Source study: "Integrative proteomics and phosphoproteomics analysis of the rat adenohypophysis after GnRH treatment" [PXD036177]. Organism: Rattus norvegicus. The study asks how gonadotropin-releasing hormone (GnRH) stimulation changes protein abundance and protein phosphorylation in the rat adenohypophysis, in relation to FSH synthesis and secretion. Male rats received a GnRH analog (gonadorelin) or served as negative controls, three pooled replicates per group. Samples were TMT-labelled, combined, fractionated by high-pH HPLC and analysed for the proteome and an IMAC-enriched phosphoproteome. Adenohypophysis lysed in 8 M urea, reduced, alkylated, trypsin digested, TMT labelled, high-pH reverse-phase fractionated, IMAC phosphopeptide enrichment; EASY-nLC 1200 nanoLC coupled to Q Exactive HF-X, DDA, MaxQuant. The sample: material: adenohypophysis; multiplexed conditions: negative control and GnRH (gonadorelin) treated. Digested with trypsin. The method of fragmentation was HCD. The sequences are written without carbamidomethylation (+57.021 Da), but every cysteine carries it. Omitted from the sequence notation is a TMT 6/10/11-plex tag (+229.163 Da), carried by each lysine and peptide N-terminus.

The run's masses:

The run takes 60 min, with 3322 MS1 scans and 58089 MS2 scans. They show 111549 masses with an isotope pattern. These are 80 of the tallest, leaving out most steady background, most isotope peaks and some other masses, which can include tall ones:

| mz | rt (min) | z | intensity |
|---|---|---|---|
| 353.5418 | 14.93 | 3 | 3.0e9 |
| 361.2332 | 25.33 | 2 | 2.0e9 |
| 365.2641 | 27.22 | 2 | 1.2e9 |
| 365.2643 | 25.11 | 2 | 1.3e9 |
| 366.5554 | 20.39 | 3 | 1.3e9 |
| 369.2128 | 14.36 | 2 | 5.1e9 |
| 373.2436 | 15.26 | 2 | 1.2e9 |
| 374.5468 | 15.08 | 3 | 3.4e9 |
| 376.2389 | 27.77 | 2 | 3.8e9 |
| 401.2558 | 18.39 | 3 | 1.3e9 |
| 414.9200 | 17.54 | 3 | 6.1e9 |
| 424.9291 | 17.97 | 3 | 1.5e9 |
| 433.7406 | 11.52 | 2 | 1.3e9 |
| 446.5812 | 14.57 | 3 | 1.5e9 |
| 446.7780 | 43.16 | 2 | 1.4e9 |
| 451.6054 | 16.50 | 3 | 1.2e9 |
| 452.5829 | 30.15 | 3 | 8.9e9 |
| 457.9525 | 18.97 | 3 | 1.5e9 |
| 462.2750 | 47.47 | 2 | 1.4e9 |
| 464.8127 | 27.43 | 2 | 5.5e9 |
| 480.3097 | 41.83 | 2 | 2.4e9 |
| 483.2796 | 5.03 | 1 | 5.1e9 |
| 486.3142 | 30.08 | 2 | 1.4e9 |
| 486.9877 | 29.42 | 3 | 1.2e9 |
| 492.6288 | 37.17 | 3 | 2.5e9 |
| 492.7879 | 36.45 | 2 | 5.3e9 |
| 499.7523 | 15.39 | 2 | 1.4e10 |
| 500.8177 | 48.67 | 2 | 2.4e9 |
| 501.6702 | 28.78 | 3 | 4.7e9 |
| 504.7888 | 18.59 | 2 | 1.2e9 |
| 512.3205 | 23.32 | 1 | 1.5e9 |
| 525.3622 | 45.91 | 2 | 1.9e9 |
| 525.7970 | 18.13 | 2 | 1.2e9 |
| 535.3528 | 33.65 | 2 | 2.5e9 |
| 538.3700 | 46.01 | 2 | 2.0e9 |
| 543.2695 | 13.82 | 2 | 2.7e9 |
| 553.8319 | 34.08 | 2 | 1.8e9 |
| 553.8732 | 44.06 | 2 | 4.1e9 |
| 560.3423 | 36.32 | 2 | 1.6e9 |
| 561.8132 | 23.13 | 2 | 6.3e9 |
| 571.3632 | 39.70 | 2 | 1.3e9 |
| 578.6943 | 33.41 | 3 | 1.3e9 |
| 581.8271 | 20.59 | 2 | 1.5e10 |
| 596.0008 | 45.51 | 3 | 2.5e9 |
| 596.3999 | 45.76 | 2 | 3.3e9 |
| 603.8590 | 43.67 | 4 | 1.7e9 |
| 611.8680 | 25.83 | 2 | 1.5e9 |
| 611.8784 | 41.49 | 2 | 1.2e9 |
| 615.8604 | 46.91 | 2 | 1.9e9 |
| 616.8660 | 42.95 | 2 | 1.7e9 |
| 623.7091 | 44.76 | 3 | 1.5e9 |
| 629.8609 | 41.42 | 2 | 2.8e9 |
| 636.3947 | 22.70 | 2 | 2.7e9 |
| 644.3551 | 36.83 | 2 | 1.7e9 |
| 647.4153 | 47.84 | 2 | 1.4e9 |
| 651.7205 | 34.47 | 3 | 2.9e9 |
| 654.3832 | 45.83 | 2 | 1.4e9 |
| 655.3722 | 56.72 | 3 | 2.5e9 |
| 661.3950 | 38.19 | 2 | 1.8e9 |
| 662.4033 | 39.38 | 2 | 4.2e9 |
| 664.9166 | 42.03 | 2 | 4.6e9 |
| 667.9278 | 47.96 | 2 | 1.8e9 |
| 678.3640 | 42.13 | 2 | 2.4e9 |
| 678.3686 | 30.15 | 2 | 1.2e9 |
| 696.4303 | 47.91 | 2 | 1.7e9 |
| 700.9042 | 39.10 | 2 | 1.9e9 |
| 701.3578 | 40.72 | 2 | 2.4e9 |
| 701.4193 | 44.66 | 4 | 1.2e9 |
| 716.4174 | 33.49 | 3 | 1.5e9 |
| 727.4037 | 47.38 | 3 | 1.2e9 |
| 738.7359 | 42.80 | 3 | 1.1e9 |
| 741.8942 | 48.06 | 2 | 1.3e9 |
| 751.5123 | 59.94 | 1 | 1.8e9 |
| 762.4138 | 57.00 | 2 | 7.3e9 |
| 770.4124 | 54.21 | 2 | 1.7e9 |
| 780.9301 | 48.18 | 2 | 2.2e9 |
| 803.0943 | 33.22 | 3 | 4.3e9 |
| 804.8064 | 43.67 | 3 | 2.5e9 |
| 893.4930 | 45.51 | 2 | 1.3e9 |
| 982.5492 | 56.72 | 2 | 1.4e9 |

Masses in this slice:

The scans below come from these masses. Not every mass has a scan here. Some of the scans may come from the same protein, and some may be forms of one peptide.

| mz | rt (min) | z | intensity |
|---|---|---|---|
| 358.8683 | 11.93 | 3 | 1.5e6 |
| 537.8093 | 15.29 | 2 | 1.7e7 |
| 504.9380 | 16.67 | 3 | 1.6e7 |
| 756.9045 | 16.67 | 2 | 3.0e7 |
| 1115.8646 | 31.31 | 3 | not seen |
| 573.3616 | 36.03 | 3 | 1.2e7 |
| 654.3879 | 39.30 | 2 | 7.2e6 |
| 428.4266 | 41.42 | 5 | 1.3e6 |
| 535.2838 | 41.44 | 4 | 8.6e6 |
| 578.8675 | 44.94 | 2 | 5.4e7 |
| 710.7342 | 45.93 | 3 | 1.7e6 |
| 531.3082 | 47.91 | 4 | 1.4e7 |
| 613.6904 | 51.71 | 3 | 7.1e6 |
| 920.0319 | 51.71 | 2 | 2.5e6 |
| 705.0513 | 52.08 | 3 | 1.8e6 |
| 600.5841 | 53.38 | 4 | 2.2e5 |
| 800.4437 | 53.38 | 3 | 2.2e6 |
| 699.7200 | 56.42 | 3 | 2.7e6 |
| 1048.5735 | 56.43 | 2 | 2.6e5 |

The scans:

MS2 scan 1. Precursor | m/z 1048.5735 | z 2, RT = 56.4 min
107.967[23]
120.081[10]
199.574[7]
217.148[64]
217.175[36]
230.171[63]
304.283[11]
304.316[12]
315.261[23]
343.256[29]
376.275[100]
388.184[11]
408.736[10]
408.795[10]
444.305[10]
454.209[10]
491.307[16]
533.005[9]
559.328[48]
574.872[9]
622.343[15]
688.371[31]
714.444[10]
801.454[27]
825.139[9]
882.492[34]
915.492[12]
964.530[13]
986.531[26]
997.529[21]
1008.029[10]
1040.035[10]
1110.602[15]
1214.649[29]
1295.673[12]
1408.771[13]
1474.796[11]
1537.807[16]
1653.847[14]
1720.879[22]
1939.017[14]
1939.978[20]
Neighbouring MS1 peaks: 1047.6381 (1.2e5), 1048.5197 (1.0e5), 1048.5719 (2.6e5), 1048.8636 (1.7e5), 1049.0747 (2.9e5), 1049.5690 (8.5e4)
Peaks accounted for: 376.275 y(1) +K, 491.307 y(2) +D, 622.343 y(3) +M, 882.492 y(5) +FL, 997.529 y(6) +D, 1110.602 y(7) +I, 1295.673 y(9) +NA, 1408.771 y(10) +I, 1537.807 y(11) +E, 343.256 b(1) +I, 444.305 b(2) +T, 559.328 b(3) +D, 688.371 b(4) +E, 801.454 b(5) +I, 915.492 b(6) +N, 986.531 b(7) +A, 1214.649 b(9) +ID, 1474.796 b(11) +FL, 1720.879 b(13) +MD, 315.261 a(1), 120.081 Imm-F, 230.171 cleaved tag
Shortlist: {"ITDEINAIDFLMDK": "99%"}
Protein: UDP-glucose glycoprotein glucosyltransferase 2 (ENSRNOG00000063112, A0A8I6AAP2)

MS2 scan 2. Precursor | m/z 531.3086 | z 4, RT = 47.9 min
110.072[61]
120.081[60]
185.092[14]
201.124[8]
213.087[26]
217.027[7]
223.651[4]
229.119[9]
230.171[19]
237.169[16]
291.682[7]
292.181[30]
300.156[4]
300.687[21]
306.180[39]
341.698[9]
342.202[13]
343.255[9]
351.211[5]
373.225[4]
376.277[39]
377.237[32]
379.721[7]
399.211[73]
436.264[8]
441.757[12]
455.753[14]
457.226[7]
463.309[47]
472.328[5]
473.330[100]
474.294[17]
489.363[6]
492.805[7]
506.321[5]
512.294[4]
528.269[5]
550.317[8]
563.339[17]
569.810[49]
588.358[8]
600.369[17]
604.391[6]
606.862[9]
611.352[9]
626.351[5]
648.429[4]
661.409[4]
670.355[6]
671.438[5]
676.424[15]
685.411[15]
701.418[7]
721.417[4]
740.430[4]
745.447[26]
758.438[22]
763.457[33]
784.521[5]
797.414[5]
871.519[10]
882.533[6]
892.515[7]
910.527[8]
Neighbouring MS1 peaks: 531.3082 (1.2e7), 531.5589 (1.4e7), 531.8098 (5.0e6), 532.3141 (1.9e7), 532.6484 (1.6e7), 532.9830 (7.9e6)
Peaks accounted for: 376.277 y(1) +K, 463.309 y(2) +S, 600.369 y(3) +H, 300.687 y(3)^2+, 701.418 y(4) +T, 351.211 y(4)^2+, 758.438 y(5) +G, 379.721 y(5)^2+, 871.519 y(6) +L, 436.264 y(6)^2+, 492.805 y(7)^2+ +I, 550.317 y(8)^2+ +D, 606.862 y(9)^2+ +L, 377.237 b(1) +F, 474.294 b(2) +P, 611.352 b(3) +H, 306.180 b(3)^2+, 341.698 b(4)^2+ +A, 797.414 b(5) +D, 399.211 b(5)^2+, 455.753 b(6)^2+ +I, 512.294 b(7)^2+ +L, 569.810 b(8)^2+ +D, 626.351 b(9)^2+ +I, 291.682 y(3)-H2O^2+, 342.202 y(4)-H2O^2+, 740.430 y(5)-H2O, 201.124 int(DI-CO), 229.119 int(DI), 300.156 int(ADI), 110.072 Imm-H, 120.081 Imm-F, 230.171 cleaved tag
Shortlist: {"FPHADILDILGTHSK": "99%"}
Protein: UDP-glucose glycoprotein glucosyltransferase 2 (ENSRNOG00000063112, A0A8I6AAP2)

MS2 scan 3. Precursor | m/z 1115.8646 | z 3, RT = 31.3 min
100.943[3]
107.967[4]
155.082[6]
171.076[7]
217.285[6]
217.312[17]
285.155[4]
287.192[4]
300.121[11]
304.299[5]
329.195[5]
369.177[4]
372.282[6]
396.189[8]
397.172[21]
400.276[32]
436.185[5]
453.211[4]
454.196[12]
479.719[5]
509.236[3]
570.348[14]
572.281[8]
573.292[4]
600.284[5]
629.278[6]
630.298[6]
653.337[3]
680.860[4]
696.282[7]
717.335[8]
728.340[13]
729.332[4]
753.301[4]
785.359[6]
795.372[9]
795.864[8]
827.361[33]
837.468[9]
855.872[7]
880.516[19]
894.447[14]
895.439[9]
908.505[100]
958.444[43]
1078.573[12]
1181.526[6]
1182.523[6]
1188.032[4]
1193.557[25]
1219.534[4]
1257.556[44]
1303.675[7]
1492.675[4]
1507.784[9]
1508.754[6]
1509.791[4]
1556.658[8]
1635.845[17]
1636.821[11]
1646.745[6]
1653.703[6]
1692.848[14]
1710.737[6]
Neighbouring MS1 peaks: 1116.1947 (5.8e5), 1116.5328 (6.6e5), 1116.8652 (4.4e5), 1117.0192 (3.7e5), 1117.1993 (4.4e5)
Peaks accounted for: -
Shortlist: unidentified

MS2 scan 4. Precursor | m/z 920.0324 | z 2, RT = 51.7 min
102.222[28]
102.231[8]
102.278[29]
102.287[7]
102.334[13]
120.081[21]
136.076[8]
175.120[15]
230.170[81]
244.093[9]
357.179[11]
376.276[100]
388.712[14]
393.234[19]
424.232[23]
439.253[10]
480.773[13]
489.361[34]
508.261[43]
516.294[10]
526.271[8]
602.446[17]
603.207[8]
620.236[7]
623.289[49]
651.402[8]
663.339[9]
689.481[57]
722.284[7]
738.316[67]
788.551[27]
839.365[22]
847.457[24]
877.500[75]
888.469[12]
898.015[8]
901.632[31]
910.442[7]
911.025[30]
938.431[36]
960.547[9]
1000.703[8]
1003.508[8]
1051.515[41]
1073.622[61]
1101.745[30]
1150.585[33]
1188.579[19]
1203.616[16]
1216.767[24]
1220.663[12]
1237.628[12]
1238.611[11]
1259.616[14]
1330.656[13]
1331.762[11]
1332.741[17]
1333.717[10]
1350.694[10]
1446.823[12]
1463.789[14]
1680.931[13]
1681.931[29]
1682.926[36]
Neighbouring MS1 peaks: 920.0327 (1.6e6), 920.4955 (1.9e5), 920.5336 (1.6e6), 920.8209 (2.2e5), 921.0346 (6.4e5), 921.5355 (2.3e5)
Peaks accounted for: 376.276 y(1) +K, 489.361 y(2) +L, 602.446 y(3) +L, 689.481 y(4) +S, 788.551 y(5) +V, 901.632 y(6) +L, 1000.703 y(7) +V, 1101.745 y(8) +T, 1216.767 y(9) +D, 1446.823 y(11) +DD, 393.234 b(1) +Y, 508.261 b(2) +D, 623.289 b(3) +D, 738.316 b(4) +D, 839.365 b(5) +T, 938.431 b(6) +V, 1051.515 b(7) +L, 1150.585 b(8) +V, 1237.628 b(9) +S, 1350.694 b(10) +L, 1463.789 b(11) +L, 910.442 a(6), 911.025 precursor-H2O^2+, 136.076 Imm-Y, 230.170 cleaved tag
Shortlist: {"YDDDTVLVSLLK": "99%"}
Protein: Ubiquitin-like modifier-activating enzyme ATG7 (Atg7, Q641Y5)

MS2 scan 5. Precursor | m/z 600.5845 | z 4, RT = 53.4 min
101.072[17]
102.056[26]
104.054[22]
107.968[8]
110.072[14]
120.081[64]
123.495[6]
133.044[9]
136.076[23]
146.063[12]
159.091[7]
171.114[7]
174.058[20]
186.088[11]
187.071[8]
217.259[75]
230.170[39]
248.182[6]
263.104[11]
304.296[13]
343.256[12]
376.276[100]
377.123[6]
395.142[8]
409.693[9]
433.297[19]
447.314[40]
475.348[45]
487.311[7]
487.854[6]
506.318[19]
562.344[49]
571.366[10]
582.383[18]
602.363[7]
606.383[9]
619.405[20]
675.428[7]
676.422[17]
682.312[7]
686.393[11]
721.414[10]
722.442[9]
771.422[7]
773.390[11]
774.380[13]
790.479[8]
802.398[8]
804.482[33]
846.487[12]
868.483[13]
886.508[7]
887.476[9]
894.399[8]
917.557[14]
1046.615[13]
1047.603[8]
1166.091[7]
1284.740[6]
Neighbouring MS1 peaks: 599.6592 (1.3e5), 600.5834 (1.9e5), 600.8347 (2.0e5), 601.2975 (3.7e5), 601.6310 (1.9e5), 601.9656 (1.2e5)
Peaks accounted for: 376.276 y(1) +K, 447.314 y(2) +A, 562.344 y(3) +D, 675.428 y(4) +L, 846.487 y(6) +GN, 343.256 b(1) +I, 506.318 b(2) +Y, 619.405 b(3) +L, 676.422 b(4) +G, 804.482 b(5) +Q, 917.557 b(6) +L, 1046.615 b(7) +E, 171.114 int(LG), 186.088 int(GQ), 187.071 int(DA), 395.142 int(CFS), 101.072 Imm-Q, 102.056 Imm-E, 120.081 Imm-F, 133.044 Imm-C(cam), 136.076 Imm-Y, 230.170 cleaved tag
Shortlist: {"IYLGQLECFSLGNLDAK": "99%"}
Protein: GDP-mannose 4,6 dehydratase (Gmds, F7FFK9)

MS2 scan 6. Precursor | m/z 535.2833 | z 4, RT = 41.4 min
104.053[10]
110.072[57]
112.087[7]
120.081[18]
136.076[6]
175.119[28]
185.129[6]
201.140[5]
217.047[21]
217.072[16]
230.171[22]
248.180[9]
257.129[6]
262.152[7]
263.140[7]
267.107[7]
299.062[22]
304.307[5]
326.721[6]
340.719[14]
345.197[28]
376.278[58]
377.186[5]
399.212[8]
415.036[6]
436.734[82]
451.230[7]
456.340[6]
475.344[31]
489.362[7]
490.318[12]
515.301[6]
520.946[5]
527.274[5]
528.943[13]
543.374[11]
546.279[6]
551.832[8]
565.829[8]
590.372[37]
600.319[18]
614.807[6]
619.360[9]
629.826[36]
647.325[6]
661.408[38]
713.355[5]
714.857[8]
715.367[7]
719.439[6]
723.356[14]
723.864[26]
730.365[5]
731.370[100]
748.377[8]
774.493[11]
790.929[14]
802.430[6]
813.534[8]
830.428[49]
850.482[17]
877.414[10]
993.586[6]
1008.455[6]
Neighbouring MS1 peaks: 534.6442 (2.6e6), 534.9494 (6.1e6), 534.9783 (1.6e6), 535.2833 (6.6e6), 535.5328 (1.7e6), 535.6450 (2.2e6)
Peaks accounted for: 175.119 y(1) +R, 262.152 y(2) +S, 399.212 y(3) +H, 546.279 y(4) +F, 647.325 y(5) +T, 748.377 y(6) +T, 877.414 y(7) +E, 1008.455 y(8) +M, 456.340 b(2) +LL, 543.374 b(3) +S, 340.719 b(4)^2+ +H, 993.586 b(7) +ALE, 565.829 b(8)^2+ +H, 730.365 y(6)-H2O, 451.230 int(HALE), 104.053 Imm-M, 110.072 Imm-H, 112.087 Imm-R-NH3, 120.081 Imm-F, 230.171 cleaved tag
Shortlist: {"LLSHALEHMETTFHSR": "99%"}
Protein: UDP-glucose glycoprotein glucosyltransferase 2 (ENSRNOG00000063112, A0A8I6AAP2)

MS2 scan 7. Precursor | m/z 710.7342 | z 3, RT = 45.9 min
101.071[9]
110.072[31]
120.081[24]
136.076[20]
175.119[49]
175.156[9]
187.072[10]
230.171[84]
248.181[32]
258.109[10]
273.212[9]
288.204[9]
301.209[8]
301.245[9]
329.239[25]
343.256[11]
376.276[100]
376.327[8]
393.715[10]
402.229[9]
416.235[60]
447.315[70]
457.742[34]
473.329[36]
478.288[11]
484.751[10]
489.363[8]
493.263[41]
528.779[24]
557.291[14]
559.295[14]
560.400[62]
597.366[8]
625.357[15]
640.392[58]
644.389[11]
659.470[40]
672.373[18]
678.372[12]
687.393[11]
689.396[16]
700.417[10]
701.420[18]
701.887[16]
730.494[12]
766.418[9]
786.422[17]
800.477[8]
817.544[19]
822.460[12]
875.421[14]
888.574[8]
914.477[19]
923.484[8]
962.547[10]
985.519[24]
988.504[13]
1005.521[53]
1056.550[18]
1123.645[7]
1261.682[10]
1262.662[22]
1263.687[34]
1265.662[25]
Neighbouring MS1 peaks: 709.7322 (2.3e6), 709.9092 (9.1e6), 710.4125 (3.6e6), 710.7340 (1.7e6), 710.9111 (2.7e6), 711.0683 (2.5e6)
Peaks accounted for: 376.276 y(1) +K, 447.315 y(2) +A, 560.400 y(3) +L, 659.470 y(4) +V, 817.544 y(6) +SA, 888.574 y(7) +A, 301.209 b(1) +A, 559.295 b(3) +EQ(deam), 672.373 b(4) +I, 786.422 b(5) +N, 914.477 b(6) +Q, 985.519 b(7) +A, 1056.550 b(8) +A, 273.212 a(1), 258.109 int(AGE), 101.071 Imm-Q, 230.171 cleaved tag
Shortlist: {"AEQ(deam)INQAAGEASAVLAK": "98%"}
Protein: Stomatin-like protein 2, mitochondrial (Stoml2, Q4FZT0)

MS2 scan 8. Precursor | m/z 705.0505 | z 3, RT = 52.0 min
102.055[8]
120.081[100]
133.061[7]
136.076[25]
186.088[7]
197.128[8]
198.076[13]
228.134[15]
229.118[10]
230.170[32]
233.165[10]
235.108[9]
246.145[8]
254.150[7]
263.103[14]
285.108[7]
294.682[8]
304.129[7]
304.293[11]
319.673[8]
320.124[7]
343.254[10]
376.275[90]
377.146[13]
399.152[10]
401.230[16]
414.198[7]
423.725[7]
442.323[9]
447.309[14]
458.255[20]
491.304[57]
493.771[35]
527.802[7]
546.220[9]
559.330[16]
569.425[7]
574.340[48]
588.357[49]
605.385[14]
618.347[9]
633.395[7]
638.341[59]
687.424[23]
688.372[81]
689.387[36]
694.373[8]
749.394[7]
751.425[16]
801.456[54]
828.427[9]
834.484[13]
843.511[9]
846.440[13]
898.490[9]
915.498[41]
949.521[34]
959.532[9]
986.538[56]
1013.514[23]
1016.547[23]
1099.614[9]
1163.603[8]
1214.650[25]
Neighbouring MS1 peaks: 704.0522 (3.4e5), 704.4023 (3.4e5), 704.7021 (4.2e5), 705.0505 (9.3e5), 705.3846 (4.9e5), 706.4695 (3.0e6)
Peaks accounted for: 376.275 y(1) +K, 491.304 y(2) +D, 638.341 y(3) +M(ox), 319.673 y(3)^2+, 751.425 y(4) +L, 898.490 y(5) +F, 1013.514 y(6) +D, 343.254 b(1) +I, 559.330 b(3) +TD, 688.372 b(4) +E, 801.456 b(5) +I, 915.498 b(6) +N, 986.538 b(7) +A, 1099.614 b(8) +I, 1214.650 b(9) +D, 574.340 y(3)-CH4SO, 687.424 y(4)-CH4SO, 949.521 y(6)-CH4SO, 186.088 int(NA), 228.134 int(IN), 229.118 int(ID), 235.108 int(DF-CO), 263.103 int(DF), 414.198 int(NAID), 102.055 Imm-E, 120.081 Imm-F, 230.170 cleaved tag
Shortlist: {"ITDEINAIDFLM(ox)DK picked at isotope +1": "99%"}
Protein: UDP-glucose glycoprotein glucosyltransferase 2 (ENSRNOG00000063112, A0A8I6AAP2)

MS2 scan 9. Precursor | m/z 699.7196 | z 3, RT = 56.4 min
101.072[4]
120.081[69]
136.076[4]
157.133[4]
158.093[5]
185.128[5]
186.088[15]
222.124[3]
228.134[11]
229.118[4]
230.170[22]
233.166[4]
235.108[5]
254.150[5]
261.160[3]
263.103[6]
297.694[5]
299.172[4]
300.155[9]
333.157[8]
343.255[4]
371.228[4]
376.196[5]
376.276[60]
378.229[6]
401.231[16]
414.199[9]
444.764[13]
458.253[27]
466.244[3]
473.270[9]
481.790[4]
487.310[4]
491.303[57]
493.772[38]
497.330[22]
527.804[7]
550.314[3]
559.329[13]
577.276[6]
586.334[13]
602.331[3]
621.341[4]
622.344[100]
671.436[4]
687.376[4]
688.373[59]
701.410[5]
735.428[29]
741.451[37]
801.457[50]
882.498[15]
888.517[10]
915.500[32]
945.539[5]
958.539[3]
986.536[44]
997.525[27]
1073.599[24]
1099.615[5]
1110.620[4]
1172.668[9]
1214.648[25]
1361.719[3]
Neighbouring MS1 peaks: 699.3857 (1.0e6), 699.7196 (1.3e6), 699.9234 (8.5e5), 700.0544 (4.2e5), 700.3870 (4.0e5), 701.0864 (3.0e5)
Peaks accounted for: 376.276 y(1) +K, 491.303 y(2) +D, 622.344 y(3) +M, 735.428 y(4) +L, 882.498 y(5) +F, 997.525 y(6) +D, 343.255 b(1) +I, 559.329 b(3) +TD, 688.373 b(4) +E, 801.457 b(5) +I, 915.500 b(6) +N, 986.536 b(7) +A, 1099.615 b(8) +I, 1214.648 b(9) +D, 1361.719 b(10) +F, 958.539 a(7), 157.133 int(AI-CO), 158.093 int(NA-CO), 185.128 int(AI), 186.088 int(NA), 228.134 int(IN), 229.118 int(ID), 233.166 int(FL-CO), 235.108 int(DF-CO), 261.160 int(FL), 263.103 int(DF), 299.172 int(INA), 300.155 int(AID), 414.199 int(NAID), 120.081 Imm-F, 230.170 cleaved tag
Shortlist: {"ITDEINAIDFLMDK picked at isotope +1": "99%"}
Protein: UDP-glucose glycoprotein glucosyltransferase 2 (ENSRNOG00000063112, A0A8I6AAP2)

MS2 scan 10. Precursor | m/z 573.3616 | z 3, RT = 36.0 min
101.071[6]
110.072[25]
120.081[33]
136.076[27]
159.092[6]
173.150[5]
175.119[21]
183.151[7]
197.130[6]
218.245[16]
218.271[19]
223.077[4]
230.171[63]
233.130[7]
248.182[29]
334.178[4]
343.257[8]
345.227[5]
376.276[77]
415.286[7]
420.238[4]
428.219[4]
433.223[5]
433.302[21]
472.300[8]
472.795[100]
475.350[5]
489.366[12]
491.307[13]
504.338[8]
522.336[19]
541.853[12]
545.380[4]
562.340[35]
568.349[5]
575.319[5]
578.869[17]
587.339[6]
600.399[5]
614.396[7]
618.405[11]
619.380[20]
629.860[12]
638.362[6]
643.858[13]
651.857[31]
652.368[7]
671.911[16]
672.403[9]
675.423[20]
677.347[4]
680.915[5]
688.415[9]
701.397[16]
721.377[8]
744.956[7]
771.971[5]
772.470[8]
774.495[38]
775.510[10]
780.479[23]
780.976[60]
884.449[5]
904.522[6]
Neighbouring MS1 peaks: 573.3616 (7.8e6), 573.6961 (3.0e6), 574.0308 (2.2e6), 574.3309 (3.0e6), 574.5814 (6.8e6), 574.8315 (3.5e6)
Peaks accounted for: 376.276 y(1) +K, 491.307 y(2) +D, 562.340 y(3) +A, 675.423 y(4) +L, 774.495 y(5) +V, 688.415 y(8)^2+ +KED, 343.257 b(1) +I, 415.286 b(3)^2+ +KE, 472.795 b(4)^2+ +D, 522.336 b(5)^2+ +V, 578.869 b(6)^2+ +L, 614.396 b(7)^2+ +A, 671.911 b(8)^2+ +D, 230.171 cleaved tag
Shortlist: {"IKEDVLADK": "98%"}
Protein: UDP-glucose glycoprotein glucosyltransferase 2 (ENSRNOG00000063112, A0A8I6AAP2)

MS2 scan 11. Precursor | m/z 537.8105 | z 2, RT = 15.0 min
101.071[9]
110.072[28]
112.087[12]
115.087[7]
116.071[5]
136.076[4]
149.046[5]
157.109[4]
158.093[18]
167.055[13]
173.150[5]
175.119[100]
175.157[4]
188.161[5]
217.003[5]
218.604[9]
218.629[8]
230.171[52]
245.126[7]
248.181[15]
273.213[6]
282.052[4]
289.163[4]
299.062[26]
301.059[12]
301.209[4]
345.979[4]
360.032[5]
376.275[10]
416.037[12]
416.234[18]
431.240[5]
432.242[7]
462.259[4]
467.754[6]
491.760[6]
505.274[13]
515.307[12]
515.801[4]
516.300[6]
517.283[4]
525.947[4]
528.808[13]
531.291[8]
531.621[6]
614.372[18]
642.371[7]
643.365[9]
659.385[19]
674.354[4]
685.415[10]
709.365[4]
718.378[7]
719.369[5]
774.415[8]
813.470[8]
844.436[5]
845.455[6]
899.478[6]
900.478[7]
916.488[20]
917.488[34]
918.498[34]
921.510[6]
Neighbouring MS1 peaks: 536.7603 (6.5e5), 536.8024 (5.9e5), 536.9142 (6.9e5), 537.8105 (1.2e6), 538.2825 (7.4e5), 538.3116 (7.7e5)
Peaks accounted for: 175.119 y(1) +R, 659.385 y(6), 774.415 y(7) +D, 301.209 b(1) +A, 416.234 b(2) +D, 515.307 b(3) +V, 614.372 b(4) +V, 685.415 b(5) +A, 813.470 b(6) +Q, 157.109 y(1)-H2O, 158.093 y(1)-NH3, 245.126 y(2)-NH3, 273.213 a(1), 528.808 precursor-H2O^2+, 101.071 Imm-Q, 112.087 Imm-R-NH3, 230.171 cleaved tag
Shortlist: {"ADVVAQSR": "99%"}
Protein: DDB1 and CUL4 associated factor 1 (Dcaf1, A0ABK0LL35)

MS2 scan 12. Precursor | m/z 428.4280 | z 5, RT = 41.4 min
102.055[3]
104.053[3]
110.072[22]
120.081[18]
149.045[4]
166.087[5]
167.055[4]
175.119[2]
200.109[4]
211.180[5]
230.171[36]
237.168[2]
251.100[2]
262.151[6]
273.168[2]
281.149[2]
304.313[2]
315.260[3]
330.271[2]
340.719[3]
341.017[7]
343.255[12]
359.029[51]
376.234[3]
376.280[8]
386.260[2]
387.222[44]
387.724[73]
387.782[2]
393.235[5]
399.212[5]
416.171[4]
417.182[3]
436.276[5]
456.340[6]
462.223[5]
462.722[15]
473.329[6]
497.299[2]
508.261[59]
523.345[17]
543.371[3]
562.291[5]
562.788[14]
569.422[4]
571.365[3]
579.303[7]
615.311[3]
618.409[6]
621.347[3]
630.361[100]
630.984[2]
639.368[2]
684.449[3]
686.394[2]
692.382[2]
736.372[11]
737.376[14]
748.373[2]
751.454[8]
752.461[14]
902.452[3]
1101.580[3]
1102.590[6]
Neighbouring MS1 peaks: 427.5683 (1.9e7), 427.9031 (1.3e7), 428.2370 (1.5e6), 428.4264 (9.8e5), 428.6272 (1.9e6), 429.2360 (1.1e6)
The same neutral mass as scan 6, in a different charge state and at about the same time. The peaks in common include scan 6's b(2), b(3), b(4)^2+, y(1), y(2), y(3) and y(6).
Peaks accounted for: 175.119 y(1) +R, 262.151 y(2) +S, 399.212 y(3) +H, 200.109 y(3)^2+, 748.373 y(6) +TTF, 343.255 b(1) +L, 456.340 b(2) +L, 543.371 b(3) +S, 340.719 b(4)^2+ +H, 376.234 b(5)^2+ +A, 497.299 b(7)^2+ +LE, 315.260 a(1), 102.055 Imm-E, 104.053 Imm-M, 110.072 Imm-H, 120.081 Imm-F, 230.171 cleaved tag
Shortlist: {"LLSHALEHMETTFHSR": "99%"}
Protein: UDP-glucose glycoprotein glucosyltransferase 2 (ENSRNOG00000063112, A0A8I6AAP2)

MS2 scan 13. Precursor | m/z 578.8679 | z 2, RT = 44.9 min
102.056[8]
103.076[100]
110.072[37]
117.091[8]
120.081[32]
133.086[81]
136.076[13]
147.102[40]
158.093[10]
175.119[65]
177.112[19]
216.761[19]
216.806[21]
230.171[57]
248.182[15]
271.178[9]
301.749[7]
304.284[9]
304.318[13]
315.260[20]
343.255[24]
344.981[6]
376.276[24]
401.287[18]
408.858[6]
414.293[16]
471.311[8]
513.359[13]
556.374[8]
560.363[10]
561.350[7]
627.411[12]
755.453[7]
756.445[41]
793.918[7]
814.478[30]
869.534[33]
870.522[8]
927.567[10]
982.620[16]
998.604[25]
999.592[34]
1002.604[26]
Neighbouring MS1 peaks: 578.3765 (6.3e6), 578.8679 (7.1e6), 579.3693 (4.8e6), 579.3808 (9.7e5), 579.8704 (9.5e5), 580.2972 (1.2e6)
Peaks accounted for: 175.119 y(1) +R, 401.287 y(3) +LL, 814.478 y(7), 343.255 b(1) +I, 414.293 b(2) +A, 513.359 b(3) +V, 627.411 b(4) +N, 756.445 b(5) +E, 869.534 b(6) +L, 982.620 b(7) +L, 158.093 y(1)-NH3, 271.178 y(2)-NH3, 315.260 a(1), 102.056 Imm-E, 230.171 cleaved tag
Shortlist: {"IAVNELLR": "99%"}
Protein: UDP-glucose glycoprotein glucosyltransferase 2 (ENSRNOG00000063112, A0A8I6AAP2)

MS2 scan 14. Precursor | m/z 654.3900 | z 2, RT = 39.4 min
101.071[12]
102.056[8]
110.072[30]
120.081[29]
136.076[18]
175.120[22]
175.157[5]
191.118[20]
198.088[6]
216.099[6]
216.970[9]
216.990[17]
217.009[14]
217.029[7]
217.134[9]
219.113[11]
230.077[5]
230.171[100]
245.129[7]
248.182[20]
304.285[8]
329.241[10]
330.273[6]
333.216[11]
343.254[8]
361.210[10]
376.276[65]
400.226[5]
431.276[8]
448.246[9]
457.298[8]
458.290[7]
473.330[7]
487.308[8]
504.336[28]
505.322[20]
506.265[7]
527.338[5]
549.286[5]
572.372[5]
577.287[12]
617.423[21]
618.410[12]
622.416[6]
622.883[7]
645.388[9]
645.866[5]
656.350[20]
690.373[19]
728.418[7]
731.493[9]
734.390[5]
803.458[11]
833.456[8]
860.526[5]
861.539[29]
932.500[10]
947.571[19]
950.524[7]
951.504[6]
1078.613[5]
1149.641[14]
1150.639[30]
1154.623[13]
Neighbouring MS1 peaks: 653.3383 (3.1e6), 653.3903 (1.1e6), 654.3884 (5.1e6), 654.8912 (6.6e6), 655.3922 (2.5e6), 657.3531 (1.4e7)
Peaks accounted for: 376.276 y(1) +K, 505.322 y(2) +E, 618.410 y(3) +I, 731.493 y(4) +L, 860.526 y(5) +E, 947.571 y(6) +S, 361.210 b(1) +M, 448.246 b(2) +S, 577.287 b(3) +E, 690.373 b(4) +L, 803.458 b(5) +I, 932.500 b(6) +E, 487.308 y(2)-H2O, 333.216 a(1), 549.286 a(3), 645.388 precursor-H2O^2+, 645.866 precursor-NH3^2+, 102.056 Imm-E, 230.171 cleaved tag
Shortlist: {"MSELIEK": "99%"}
Protein: DDB1 and CUL4 associated factor 1 (Dcaf1, A0ABK0LL35)

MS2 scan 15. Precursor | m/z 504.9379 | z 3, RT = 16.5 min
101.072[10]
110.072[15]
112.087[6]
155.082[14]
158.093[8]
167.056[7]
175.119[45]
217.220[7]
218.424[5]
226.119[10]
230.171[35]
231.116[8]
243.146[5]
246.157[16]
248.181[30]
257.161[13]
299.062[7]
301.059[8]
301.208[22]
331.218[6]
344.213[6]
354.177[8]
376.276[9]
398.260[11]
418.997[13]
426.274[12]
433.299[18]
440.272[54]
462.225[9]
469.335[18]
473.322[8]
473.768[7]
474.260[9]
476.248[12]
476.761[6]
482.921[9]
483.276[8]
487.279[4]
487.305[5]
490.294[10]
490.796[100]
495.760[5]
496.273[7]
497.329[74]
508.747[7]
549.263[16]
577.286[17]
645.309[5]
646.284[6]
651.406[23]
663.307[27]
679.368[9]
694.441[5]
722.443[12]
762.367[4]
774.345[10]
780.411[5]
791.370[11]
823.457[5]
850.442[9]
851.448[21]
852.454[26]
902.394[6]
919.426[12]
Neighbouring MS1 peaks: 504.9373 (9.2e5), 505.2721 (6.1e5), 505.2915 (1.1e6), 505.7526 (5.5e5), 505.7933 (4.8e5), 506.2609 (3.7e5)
Peaks accounted for: 175.119 y(1) +R, 246.157 y(2) +A, 462.225 y(4) +SE, 549.263 y(5) +S, 663.307 y(6) +N, 791.370 y(7) +Q, 919.426 y(9) +GA, 508.747 y(10)^2+ +P, 301.208 b(1) +A, 398.260 b(2) +P, 497.329 b(3) +V, 651.406 b(5) +PG, 722.443 b(6) +A, 158.093 y(1)-NH3, 646.284 y(6)-NH3, 774.345 y(7)-NH3, 902.394 y(9)-NH3, 469.335 a(3), 226.119 int(PGA), 354.177 int(PGAQ), 101.072 Imm-Q, 112.087 Imm-R-NH3, 230.171 cleaved tag
Shortlist: {"APVPGAQNSSEAR": "99%"}
Protein: Stomatin-like protein 2, mitochondrial (Stoml2, Q4FZT0)

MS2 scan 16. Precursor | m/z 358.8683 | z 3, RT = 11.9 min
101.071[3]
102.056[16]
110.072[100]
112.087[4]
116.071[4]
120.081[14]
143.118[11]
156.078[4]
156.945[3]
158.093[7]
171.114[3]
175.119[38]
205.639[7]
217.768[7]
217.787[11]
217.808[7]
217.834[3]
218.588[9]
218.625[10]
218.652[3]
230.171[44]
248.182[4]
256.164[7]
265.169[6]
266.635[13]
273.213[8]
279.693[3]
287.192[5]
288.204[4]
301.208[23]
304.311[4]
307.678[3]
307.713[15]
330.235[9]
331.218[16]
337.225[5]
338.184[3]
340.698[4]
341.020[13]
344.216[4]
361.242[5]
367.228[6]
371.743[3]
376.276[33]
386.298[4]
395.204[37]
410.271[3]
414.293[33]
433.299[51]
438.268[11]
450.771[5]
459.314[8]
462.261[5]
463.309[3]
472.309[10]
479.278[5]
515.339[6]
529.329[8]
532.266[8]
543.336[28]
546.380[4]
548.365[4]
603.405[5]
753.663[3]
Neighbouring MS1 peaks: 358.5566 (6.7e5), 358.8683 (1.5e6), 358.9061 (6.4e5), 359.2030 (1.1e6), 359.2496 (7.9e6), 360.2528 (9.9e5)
Peaks accounted for: 175.119 y(1) +R, 338.184 y(2) +Y, 395.204 y(3) +G, 532.266 y(4) +H, 266.635 y(4)^2+, 301.208 b(1) +A, 414.293 b(2) +L, 543.336 b(3) +E, 340.698 b(4)^2+ +H, 158.093 y(1)-NH3, 273.213 a(1), 386.298 a(2), 515.339 a(3), 102.056 Imm-E, 110.072 Imm-H, 112.087 Imm-R-NH3, 230.171 cleaved tag
Shortlist: {"ALEHGYR": "99%"}
Protein: Tyrosine-protein kinase HCK (Hck, P50545)

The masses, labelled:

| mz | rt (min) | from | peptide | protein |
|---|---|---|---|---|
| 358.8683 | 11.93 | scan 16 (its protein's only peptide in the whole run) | ALEHGYR | Hck (rests on one peptide) |
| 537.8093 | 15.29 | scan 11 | ADVVAQSR | Dcaf1 |
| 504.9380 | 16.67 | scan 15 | APVPGAQNSSEAR | Stoml2 |
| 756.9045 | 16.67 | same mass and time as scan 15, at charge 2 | APVPGAQNSSEAR | Stoml2 |
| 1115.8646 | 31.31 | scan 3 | unknown | - |
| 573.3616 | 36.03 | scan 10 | IKEDVLADK | UDP-glucose glycoprotein glucosyltransferase 2 (A0A8I6AAP2) |
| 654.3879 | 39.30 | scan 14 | MSELIEK | Dcaf1 |
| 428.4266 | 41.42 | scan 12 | LLSHALEHMETTFHSR | UDP-glucose glycoprotein glucosyltransferase 2 (A0A8I6AAP2) |
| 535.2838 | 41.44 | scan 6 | LLSHALEHMETTFHSR | UDP-glucose glycoprotein glucosyltransferase 2 (A0A8I6AAP2) |
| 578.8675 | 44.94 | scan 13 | IAVNELLR | UDP-glucose glycoprotein glucosyltransferase 2 (A0A8I6AAP2) |
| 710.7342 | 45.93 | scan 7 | AEQ(deam)INQAAGEASAVLAK | Stoml2 |
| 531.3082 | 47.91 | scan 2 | FPHADILDILGTHSK | UDP-glucose glycoprotein glucosyltransferase 2 (A0A8I6AAP2) |
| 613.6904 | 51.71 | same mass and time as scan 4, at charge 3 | YDDDTVLVSLLK | Atg7 |
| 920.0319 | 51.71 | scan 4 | YDDDTVLVSLLK | Atg7 |
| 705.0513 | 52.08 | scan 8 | ITDEINAIDFLM(ox)DK picked at isotope +1 | UDP-glucose glycoprotein glucosyltransferase 2 (A0A8I6AAP2) |
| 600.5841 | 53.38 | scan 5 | IYLGQLECFSLGNLDAK | Gmds |
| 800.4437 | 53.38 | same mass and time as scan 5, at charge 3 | IYLGQLECFSLGNLDAK | Gmds |
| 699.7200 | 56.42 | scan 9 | ITDEINAIDFLMDK picked at isotope +1 | UDP-glucose glycoprotein glucosyltransferase 2 (A0A8I6AAP2) |
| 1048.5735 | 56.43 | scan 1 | ITDEINAIDFLMDK | UDP-glucose glycoprotein glucosyltransferase 2 (A0A8I6AAP2) |

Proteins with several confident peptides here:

- Scans 1, 2, 6, 8, 9, 10, 12 and 13: 5 peptides of UDP-glucose glycoprotein glucosyltransferase 2 (ENSRNOG00000063112, A0A8I6AAP2). These scans cover residues 357-364, 591-605, 669-682, 763-778 and 1200-1208 of its 1519 residues.
- Scans 7 and 15: 2 peptides of Stomatin-like protein 2, mitochondrial (Stoml2, Q4FZT0). These scans cover residues 234-250 and 322-334 of its 353 residues.
- Scans 11 and 14: 2 peptides of DDB1 and CUL4 associated factor 1 (Dcaf1, A0ABK0LL35). These scans cover residues 38-44 and 834-841 of its 1529 residues.